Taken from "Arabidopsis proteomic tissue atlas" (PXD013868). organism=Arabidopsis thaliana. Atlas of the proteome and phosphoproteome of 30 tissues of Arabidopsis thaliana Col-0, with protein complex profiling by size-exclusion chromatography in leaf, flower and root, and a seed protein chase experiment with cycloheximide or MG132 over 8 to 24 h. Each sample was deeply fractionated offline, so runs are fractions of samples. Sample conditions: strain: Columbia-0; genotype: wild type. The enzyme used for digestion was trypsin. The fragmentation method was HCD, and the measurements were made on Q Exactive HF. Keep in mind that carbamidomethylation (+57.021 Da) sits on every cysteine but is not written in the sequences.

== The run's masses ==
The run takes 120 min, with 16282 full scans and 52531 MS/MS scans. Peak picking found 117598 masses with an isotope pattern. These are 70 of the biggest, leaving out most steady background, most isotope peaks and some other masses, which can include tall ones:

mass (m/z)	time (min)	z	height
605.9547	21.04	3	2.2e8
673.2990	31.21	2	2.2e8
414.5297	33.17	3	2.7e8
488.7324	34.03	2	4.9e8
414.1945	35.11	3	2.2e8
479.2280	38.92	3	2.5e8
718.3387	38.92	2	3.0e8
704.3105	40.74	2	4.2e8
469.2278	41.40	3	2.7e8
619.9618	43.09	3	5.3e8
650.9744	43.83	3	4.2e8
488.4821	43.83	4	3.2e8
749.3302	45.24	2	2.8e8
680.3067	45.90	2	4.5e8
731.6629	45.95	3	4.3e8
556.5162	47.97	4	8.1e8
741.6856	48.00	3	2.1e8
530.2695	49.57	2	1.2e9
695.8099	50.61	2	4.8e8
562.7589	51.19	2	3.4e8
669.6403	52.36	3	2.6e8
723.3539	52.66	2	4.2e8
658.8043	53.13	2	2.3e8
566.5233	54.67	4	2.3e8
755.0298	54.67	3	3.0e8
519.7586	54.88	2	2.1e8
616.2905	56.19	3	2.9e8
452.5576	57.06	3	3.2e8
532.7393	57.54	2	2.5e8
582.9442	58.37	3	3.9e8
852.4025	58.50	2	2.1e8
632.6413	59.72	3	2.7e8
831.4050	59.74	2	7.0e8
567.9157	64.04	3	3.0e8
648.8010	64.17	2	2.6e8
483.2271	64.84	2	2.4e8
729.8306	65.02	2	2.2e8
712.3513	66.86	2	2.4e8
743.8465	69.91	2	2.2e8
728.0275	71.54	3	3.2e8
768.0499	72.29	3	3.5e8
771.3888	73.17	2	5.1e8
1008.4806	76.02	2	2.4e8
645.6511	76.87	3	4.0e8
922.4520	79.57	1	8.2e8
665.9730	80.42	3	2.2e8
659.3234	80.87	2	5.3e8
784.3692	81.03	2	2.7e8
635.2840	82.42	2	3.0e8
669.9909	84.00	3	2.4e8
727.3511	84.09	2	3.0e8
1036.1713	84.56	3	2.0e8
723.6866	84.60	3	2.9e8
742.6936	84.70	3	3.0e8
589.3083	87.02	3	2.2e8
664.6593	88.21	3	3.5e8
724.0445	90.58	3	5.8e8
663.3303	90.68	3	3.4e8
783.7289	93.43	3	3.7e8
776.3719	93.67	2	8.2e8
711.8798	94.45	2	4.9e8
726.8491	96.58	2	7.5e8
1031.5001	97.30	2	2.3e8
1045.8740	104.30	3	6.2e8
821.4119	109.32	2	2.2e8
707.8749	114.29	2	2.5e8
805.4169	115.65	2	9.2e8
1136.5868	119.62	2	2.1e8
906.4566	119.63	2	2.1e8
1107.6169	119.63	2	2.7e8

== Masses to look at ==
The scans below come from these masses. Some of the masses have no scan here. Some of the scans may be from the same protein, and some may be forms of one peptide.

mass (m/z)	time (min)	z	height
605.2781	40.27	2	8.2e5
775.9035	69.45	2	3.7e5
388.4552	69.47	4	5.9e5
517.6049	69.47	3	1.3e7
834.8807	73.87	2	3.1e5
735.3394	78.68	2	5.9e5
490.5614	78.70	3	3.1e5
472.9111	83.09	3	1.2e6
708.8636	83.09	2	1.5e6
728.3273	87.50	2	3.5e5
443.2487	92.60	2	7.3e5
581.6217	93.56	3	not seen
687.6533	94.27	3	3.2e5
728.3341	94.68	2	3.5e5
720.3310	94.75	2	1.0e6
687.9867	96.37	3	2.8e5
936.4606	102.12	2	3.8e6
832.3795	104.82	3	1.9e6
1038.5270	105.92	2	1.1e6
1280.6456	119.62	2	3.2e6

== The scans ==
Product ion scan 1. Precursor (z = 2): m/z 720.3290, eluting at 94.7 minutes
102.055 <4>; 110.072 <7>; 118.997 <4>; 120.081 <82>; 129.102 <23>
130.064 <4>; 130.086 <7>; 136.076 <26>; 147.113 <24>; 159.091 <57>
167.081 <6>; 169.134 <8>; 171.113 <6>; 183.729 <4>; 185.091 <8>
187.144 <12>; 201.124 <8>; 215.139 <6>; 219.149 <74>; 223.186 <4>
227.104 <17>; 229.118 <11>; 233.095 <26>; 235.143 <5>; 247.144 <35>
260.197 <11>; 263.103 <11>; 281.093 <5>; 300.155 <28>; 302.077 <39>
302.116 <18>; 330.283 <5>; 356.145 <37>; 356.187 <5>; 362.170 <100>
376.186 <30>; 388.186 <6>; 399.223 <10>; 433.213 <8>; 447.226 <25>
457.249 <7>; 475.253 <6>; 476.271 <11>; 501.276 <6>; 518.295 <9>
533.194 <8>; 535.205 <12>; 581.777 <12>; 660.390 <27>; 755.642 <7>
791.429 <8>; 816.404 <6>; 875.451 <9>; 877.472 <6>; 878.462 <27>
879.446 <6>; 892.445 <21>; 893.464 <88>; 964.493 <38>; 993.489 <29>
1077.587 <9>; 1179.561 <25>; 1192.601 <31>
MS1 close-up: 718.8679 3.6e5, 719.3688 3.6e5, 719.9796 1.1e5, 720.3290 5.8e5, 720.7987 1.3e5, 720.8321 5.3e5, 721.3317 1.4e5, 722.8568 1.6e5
Sequence: EMWDSMALDTLK
Match probability: 99%
Could also be: none
Source protein: Protein PELOTA 1 (PEL1, Q9ZT87)
Peak identities:
- 102.06: a1
- 129.10: y1-18
- 130.09: y1-17
- 147.11: y1
- 159.09: Imm-W
- 233.10: a2
- 260.20: y2
- 300.16: internal ALD
- 476.27: y4
- 581.78: y10-17^2+
- 660.39: y6
- 791.43: y7
- 878.46: y8
- 993.49: y9
- 1179.56: y10

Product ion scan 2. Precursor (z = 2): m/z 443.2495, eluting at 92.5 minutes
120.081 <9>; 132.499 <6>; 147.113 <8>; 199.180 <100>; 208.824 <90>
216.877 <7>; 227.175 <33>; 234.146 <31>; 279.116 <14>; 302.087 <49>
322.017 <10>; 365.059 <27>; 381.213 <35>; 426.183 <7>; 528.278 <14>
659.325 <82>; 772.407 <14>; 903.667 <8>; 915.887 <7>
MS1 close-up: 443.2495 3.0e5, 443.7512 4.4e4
Sequence: LLMFFSK
Match probability: 99%
Could also be: none
Source protein: UBP1-associated protein 2A (UBA2A, Q9LES2)
Peak identities:
- 120.08: Imm-F
- 147.11: y1
- 199.18: a2
- 227.18: b2
- 234.15: y2
- 279.12: internal MF
- 381.21: y3
- 426.18: internal MFF
- 528.28: y4
- 659.33: y5
- 772.41: y6

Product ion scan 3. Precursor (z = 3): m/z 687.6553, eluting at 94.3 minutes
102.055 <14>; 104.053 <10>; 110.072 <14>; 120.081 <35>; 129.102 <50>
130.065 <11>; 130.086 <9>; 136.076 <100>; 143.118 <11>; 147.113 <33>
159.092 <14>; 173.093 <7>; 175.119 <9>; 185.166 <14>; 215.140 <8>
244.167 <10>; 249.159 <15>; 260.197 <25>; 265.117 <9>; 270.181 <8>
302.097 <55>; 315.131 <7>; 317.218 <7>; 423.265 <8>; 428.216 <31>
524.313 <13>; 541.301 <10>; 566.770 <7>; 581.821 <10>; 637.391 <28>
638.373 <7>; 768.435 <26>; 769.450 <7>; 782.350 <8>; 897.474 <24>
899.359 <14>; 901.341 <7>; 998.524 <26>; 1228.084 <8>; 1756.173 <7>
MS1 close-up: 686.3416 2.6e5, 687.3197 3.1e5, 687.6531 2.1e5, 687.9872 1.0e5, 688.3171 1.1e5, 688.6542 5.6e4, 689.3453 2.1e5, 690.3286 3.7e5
Sequence: YKEMM(+15.99)EAYTEMLTYIK as its M+1 isotope
Match probability: 50%
Could also be: YKEM(+15.99)MEAYTEMLTYIK as its M+1 isotope - 45%
Source protein: COP9 signalosome complex subunit 2 (CSN2, Q8W207)
Peak identities, taking the likeliest candidate:
- 102.06: Imm-E
- 104.05: Imm-M
- 129.10: y1-18
- 130.09: y1-17
- 136.08: Imm-Y
- 147.11: y1
- 215.14: internal LT
- 260.20: y2
- 265.12: internal YT
- 423.27: y3
- 524.31: y4
- 637.39: y5
- 768.44: y6
- 897.47: y7
- 899.36: b7
- 998.52: y8

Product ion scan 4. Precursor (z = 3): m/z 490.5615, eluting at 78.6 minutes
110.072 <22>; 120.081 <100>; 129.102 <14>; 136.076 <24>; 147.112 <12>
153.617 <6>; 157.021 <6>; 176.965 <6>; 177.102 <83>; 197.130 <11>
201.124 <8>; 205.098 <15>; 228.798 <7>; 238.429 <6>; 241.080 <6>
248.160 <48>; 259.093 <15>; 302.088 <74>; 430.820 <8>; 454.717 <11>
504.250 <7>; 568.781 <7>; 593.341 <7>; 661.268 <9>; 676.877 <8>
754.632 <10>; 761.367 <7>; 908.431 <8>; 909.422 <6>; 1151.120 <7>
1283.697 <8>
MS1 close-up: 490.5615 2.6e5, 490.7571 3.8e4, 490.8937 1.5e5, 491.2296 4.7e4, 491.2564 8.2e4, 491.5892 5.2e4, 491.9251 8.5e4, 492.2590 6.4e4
Sequence: GFEEVFGHGFN(+0.98)TK
Match probability: 95%
Could also be: none
Source protein: Metal-dependent protein hydrolase (MJC20.7, F4K000)
Peak identities:
- 110.07: Imm-H
- 120.08: Imm-F
- 129.10: y1-18
- 147.11: y1
- 177.10: a2
- 205.10: b2
- 248.16: y2
- 259.09: internal EE
- 454.72: y8^2+
- 504.25: y9^2+
- 568.78: y10^2+
- 761.37: y7
- 908.43: y8

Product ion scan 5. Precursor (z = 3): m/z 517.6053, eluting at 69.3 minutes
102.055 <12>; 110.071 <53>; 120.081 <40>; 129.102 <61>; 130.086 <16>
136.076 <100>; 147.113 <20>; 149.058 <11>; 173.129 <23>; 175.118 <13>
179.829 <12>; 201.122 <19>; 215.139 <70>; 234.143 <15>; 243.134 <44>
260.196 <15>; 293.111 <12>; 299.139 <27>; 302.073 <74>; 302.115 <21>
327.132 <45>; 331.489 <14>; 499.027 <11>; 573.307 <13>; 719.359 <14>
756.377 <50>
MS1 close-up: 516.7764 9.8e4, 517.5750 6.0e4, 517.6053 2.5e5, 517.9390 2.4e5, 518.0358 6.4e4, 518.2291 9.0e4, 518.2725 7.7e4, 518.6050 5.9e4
Sequence: IEYYLLHTFHSK
Match probability: 99%
Could also be: none
Source protein: DNA polymerase alpha catalytic subunit (POLA, Q9FHA3)
Peak identities:
- 102.06: Imm-E
- 110.07: Imm-H
- 120.08: Imm-F
- 129.10: y1-18
- 130.09: y1-17
- 136.08: Imm-Y
- 147.11: y1
- 215.14: a2
- 234.14: y2
- 243.13: b2
- 293.11: internal EY
- 299.14: internal YY-28
- 327.13: internal YY
- 573.31: y9^2+
- 719.36: y11^2+
- 756.38: y6

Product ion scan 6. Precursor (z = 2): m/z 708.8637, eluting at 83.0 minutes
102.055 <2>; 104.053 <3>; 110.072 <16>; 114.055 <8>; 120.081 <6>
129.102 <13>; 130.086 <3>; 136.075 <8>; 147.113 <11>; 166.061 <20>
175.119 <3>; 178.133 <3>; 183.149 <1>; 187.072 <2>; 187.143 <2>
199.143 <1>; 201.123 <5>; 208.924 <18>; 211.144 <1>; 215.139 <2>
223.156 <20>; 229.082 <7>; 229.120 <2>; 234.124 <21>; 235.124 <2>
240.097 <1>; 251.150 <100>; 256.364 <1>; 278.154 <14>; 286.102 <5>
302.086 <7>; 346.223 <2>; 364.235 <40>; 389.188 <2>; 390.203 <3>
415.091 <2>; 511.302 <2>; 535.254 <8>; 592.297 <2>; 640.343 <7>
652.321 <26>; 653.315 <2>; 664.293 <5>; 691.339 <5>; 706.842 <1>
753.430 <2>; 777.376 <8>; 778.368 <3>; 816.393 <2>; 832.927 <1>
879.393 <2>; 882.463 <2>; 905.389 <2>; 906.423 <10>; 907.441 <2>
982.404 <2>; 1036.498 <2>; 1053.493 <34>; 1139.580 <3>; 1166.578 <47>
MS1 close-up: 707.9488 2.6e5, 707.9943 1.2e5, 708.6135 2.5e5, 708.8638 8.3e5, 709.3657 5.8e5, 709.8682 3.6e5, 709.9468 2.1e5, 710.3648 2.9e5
Sequence: LHLFELEQEMK
Match probability: 99%
Could also be: none
Source protein: Metal-dependent protein hydrolase (MJC20.7, F4K000)
Peak identities:
- 102.06: Imm-E
- 104.05: Imm-M
- 110.07: Imm-H
- 120.08: Imm-F
- 129.10: y1-18
- 130.09: y1-17
- 147.11: y1
- 223.16: a2
- 251.15: b2
- 278.15: y2
- 346.22: b3-18
- 364.24: b3
- 389.19: y3-18
- 390.20: internal LFE
- 511.30: b4
- 535.25: y4
- 640.34: b5
- 652.32: y10^2+
- 664.29: y5
- 753.43: b6
- 777.38: y6
- 882.46: b7
- 906.42: y7
- 1053.49: y8
- 1139.58: b9
- 1166.58: y9

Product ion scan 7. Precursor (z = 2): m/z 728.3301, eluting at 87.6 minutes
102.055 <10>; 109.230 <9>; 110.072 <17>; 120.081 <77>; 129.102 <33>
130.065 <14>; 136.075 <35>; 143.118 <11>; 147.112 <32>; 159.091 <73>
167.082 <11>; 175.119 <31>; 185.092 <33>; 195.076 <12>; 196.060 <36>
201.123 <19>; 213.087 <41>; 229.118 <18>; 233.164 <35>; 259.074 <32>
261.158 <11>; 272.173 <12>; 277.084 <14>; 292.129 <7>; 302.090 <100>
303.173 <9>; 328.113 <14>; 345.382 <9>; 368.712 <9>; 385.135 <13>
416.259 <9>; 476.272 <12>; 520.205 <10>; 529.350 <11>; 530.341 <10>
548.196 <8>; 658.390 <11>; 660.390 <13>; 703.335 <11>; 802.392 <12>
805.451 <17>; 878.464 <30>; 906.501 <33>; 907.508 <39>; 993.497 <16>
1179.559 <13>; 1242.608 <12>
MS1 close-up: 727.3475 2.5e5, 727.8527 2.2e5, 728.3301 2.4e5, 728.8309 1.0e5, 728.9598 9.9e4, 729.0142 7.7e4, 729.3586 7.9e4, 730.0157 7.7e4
Relative to scan 1, this peptide measures about 16.00 Da heavier. Recurring here: that scan's y1, y4, y6, y8, y9 and y10.
Sequence: EM(+15.99)WDSMALDTLK
Match probability: 99%
Could also be: none
Source protein: Protein PELOTA 1 (PEL1, Q9ZT87)
Peak identities:
- 102.06: a1
- 129.10: y1-18
- 147.11: y1
- 159.09: Imm-W
- 259.07: b2-18
- 277.08: b2
- 476.27: y4
- 660.39: y6
- 878.46: y8
- 993.50: y9
- 1179.56: y10
Another precursor seems to contribute: DPDGYTFELIQR [z=2] - y1 175.12, b2 213.09, b3 328.11, b4 385.14, y3 416.26, b5 548.20, y5 658.39, y6 805.45, y7 906.50

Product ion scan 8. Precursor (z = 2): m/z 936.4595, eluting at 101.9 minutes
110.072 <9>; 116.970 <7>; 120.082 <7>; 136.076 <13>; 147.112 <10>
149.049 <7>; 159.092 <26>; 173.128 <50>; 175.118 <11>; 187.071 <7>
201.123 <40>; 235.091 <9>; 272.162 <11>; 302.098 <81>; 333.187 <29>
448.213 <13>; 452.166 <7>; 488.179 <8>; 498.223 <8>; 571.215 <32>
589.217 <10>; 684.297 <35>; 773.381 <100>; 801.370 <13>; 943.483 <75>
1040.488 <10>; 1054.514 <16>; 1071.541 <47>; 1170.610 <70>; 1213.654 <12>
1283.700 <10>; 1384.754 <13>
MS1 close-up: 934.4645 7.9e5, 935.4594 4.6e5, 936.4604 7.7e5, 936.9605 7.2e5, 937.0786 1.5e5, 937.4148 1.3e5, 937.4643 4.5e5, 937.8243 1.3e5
Sequence: N(+0.98)GEWTIVQGLPIDDASR
Match probability: 98%
Could also be: none
Source protein: Malate dehydrogenase 2, cytoplasmic (MDH2, P57106)
Peak identities:
- 159.09: Imm-W
- 175.12: y1
- 187.07: internal GE
- 302.10: b3
- 333.19: y3
- 448.21: y4
- 488.18: b4
- 571.22: b5-18
- 589.22: b5
- 684.30: b6-18
- 773.38: y7
- 801.37: b7
- 943.48: y9
- 1054.51: y10-17
- 1071.54: y10
- 1170.61: y11
- 1283.70: y12
- 1384.75: y13

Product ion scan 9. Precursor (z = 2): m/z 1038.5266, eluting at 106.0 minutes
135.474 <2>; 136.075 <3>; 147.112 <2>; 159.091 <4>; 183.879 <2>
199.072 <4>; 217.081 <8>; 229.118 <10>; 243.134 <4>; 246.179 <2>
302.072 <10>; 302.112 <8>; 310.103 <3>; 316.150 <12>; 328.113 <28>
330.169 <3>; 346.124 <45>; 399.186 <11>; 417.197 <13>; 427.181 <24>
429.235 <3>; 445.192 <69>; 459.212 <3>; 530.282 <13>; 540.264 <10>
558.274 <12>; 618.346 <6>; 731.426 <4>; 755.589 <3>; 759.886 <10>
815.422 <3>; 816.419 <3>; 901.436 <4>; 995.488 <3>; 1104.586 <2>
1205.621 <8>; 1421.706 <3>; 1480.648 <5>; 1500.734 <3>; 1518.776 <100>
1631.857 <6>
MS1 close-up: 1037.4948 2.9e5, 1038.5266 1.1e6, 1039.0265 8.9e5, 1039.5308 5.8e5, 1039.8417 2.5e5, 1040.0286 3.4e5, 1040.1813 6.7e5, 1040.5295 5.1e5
Sequence: ESEVIPSETMELLGSDIVK
Match probability: 99%
Could also be: none
Source protein: DNA polymerase alpha catalytic subunit (POLA, Q9FHA3)
Peak identities:
- 147.11: y1
- 199.07: b2-18
- 217.08: b2
- 229.12: internal EV
- 243.13: internal EL
- 246.18: y2
- 316.15: internal SEV
- 328.11: b3-18
- 346.12: b3
- 417.20: a4
- 427.18: b4-18
- 429.24: internal SEVI
- 445.19: b4
- 530.28: a5
- 540.26: b5-18
- 558.27: b5
- 618.35: y6
- 731.43: y7
- 759.89: y14^2+
- 816.42: y15^2+
- 1104.59: y10
- 1205.62: y11
- 1421.71: y13
- 1500.73: y14-18
- 1518.78: y14
- 1631.86: y15

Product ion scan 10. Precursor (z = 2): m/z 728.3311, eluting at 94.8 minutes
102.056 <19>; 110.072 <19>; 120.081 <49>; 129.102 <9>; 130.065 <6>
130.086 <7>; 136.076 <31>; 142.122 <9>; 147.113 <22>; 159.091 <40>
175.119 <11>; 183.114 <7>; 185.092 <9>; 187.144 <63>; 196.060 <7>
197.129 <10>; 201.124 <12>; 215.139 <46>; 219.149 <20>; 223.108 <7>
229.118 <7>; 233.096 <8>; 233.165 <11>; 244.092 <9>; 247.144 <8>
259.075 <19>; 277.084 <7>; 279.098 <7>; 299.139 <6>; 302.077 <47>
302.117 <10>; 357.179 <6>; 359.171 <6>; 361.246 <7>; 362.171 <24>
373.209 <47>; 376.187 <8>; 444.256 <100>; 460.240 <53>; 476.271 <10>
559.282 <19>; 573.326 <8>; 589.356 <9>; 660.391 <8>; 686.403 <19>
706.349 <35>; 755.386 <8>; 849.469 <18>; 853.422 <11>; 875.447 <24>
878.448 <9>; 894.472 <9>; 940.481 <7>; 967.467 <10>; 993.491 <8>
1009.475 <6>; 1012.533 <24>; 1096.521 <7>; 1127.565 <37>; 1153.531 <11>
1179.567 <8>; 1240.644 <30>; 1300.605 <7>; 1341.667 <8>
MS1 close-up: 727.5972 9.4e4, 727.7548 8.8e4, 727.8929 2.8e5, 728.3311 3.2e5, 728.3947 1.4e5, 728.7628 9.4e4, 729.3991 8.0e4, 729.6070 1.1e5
The same precursor as scan 7, but 7 min later. Recurring here: that scan's b2, y1, y4, y6, y9 and y10.
Sequence: EM(+15.99)WDSMALDTLK
Match probability: 99%
Could also be: none
Source protein: Protein PELOTA 1 (PEL1, Q9ZT87)
Peak identities:
- 102.06: a1
- 129.10: y1-18
- 130.09: y1-17
- 147.11: y1
- 159.09: Imm-W
- 259.08: b2-18
- 277.08: b2
- 361.25: y3
- 476.27: y4
- 589.36: y5
- 660.39: y6
- 993.49: y9
- 1179.57: y10

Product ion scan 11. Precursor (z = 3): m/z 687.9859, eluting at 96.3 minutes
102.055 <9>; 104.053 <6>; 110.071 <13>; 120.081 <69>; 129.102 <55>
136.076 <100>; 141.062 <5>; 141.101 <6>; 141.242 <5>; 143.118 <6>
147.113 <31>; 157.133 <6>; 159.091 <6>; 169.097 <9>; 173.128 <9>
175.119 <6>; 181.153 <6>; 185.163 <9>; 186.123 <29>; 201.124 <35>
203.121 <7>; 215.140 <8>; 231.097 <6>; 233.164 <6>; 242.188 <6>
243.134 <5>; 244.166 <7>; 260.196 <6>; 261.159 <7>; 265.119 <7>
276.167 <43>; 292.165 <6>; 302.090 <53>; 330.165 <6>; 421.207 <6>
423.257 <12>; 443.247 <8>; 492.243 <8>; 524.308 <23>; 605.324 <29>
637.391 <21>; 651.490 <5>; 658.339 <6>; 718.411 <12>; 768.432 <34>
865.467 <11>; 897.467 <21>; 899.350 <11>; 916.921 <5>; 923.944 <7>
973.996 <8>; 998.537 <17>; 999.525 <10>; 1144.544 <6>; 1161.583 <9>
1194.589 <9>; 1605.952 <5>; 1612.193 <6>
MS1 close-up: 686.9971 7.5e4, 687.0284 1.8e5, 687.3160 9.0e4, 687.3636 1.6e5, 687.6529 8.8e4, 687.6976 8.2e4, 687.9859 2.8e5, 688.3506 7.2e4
Sequence: YKEMM(+15.99)EAYTEMLTYIK as its M+2 isotope
Match probability: 55%
Could also be: YKEM(+15.99)MEAYTEMLTYIK as its M+2 isotope - 45%
Source protein: COP9 signalosome complex subunit 2 (CSN2, Q8W207)
Peak identities, taking the likeliest candidate:
- 102.06: Imm-E
- 104.05: Imm-M
- 129.10: y1-18
- 136.08: Imm-Y
- 147.11: y1
- 242.19: y2-18
- 260.20: y2
- 292.17: b2
- 421.21: b3
- 423.26: y3
- 524.31: y4
- 637.39: y5
- 768.43: y6
- 897.47: y7
- 1161.58: y9

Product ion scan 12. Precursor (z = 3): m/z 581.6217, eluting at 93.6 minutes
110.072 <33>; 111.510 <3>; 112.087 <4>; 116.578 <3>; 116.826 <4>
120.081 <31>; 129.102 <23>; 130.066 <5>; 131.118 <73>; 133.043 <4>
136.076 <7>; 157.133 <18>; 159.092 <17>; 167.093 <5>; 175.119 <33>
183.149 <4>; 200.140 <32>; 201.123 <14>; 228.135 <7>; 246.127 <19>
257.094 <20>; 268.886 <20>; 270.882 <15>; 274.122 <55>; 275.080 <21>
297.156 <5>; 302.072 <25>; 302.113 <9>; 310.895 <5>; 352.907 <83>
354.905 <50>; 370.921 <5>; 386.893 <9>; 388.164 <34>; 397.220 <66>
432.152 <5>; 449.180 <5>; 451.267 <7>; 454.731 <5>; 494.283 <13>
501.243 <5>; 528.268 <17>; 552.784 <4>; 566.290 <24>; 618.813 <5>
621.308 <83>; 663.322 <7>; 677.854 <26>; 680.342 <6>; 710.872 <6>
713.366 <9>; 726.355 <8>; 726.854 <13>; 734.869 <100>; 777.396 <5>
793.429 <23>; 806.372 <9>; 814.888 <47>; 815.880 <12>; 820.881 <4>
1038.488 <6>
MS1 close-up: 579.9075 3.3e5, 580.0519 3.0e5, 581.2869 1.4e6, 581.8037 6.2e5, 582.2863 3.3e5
Sequence: LCNIWFDIGEYRR as its M+1 isotope
Match probability: 99%
Could also be: none
Source protein: COP9 signalosome complex subunit 2 (CSN2, Q8W207)
Peak identities:
- 112.09: Imm-R-17
- 120.08: Imm-F
- 133.04: Imm-C(cam)
- 136.08: Imm-Y
- 159.09: Imm-W
- 175.12: y1
- 200.14: internal NI-28
- 228.14: internal NI
- 246.13: a2
- 274.12: b2
- 275.08: internal CN
- 388.16: b3
- 397.22: y6^2+
- 449.18: internal WFD
- 454.73: y7^2+
- 494.28: y3
- 501.24: b4
- 528.27: y8^2+
- 621.31: y9^2+
- 663.32: y5-17
- 677.85: y10^2+
- 680.34: y5
- 726.36: y11-17^2+
- 726.85: y11-17^2+ 13C
- 734.87: y11^2+
- 793.43: y6
- 806.37: y12-17^2+
- 814.89: y12^2+
- 1038.49: y8-17

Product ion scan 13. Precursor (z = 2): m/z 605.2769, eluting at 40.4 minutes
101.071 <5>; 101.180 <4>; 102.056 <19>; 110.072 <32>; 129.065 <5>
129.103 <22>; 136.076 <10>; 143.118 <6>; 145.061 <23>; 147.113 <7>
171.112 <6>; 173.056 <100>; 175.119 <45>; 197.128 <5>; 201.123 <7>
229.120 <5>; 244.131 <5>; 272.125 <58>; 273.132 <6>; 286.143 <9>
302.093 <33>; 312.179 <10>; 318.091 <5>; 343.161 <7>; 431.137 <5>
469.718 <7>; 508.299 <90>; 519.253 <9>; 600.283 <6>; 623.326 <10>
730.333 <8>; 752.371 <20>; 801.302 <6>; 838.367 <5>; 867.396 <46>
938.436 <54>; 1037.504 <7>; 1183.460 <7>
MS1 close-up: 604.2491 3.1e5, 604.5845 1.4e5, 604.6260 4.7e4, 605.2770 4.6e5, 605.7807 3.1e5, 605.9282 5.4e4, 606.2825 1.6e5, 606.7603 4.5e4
Sequence: (+43.01)-EVADEDPVHR
Match probability: 90%
Could also be: none
Source protein: UBP1-associated protein 2A (UBA2A, Q9LES2)
Peak identities:
- 102.06: Imm-E
- 110.07: Imm-H
- 143.12: internal VA-28
- 145.06: a1
- 171.11: internal VA
- 173.06: b1
- 175.12: y1
- 197.13: internal PV
- 244.13: a2
- 272.13: b2
- 312.18: y2
- 343.16: b3
- 469.72: y8^2+
- 508.30: y4
- 519.25: y9^2+
- 623.33: y5
- 752.37: y6
- 867.40: y7
- 938.44: y8
- 1037.50: y9

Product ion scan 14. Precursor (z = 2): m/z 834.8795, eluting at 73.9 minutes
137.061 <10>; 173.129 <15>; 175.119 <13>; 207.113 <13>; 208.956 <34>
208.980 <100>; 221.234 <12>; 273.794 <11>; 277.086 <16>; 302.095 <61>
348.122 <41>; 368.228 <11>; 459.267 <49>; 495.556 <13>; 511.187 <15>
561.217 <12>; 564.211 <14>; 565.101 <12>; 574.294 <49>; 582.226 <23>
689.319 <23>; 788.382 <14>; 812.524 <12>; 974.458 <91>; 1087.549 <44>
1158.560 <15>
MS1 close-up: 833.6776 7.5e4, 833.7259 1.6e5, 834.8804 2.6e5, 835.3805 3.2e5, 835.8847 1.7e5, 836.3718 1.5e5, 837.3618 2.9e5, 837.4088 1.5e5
Sequence: SFM(+15.99)EAIDAVDN(+0.98)GINR
Match probability: 98%
Could also be: none
Source protein: Metal-dependent protein hydrolase (MJC20.7, F4K000)
Peak identities:
- 175.12: y1
- 207.11: a2
- 277.09: internal M(+15.99)E
- 348.12: internal M(+15.99)EA
- 459.27: y4
- 511.19: b4
- 564.21: b5-18
- 574.29: y5
- 582.23: b5
- 689.32: y6
- 788.38: y7
- 974.46: y9
- 1087.55: y10
- 1158.56: y11

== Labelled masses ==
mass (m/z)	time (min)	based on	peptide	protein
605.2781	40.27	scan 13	(+43.01)-EVADEDPVHR	UBA2A
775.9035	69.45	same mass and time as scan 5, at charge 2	IEYYLLHTFHSK	POLA
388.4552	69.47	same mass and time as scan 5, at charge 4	IEYYLLHTFHSK	POLA
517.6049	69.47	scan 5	IEYYLLHTFHSK	POLA
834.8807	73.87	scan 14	SFM(+15.99)EAIDAVDN(+0.98)GINR	MJC20.7
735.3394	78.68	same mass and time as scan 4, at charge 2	GFEEVFGHGFN(+0.98)TK	MJC20.7
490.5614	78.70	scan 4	GFEEVFGHGFN(+0.98)TK	MJC20.7
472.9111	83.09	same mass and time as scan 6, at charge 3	LHLFELEQEMK	MJC20.7
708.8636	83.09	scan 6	LHLFELEQEMK	MJC20.7
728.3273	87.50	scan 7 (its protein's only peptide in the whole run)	EM(+15.99)WDSMALDTLK	PEL1 (rests on one peptide)
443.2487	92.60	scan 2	LLMFFSK	UBA2A
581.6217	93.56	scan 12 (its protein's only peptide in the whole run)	LCNIWFDIGEYRR as its M+1 isotope	CSN2 (rests on one peptide)
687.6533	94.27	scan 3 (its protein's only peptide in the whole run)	YKEMM(+15.99)EAYTEMLTYIK as its M+1 isotope (site uncertain)	CSN2 (rests on one peptide)
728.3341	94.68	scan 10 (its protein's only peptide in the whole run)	EM(+15.99)WDSMALDTLK	PEL1 (rests on one peptide)
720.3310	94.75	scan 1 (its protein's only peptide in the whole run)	EMWDSMALDTLK	PEL1 (rests on one peptide)
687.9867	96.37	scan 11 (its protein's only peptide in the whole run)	YKEMM(+15.99)EAYTEMLTYIK as its M+2 isotope (site uncertain)	CSN2 (rests on one peptide)
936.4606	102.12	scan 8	N(+0.98)GEWTIVQGLPIDDASR	MDH2
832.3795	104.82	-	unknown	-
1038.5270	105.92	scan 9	ESEVIPSETMELLGSDIVK	POLA
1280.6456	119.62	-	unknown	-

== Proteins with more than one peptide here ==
- Scans 2 and 13: 2 peptides of UBP1-associated protein 2A (UBA2A, Q9LES2). These scans cover residues 131-140 and 261-267 of its 478 residues.
- Scans 3, 11 and 12: 2 peptides of COP9 signalosome complex subunit 2 (CSN2, Q8W207). These scans cover residues 79-94 and 151-163 of its 439 residues.
- Scans 4, 6 and 14: 3 peptides of Metal-dependent protein hydrolase (MJC20.7, F4K000). These scans cover residues 117-129, 168-182 and 278-288 of its 373 residues.
- Scans 5 and 9: 2 peptides of DNA polymerase alpha catalytic subunit (POLA, Q9FHA3). These scans cover residues 251-269 and 830-841 of its 1524 residues.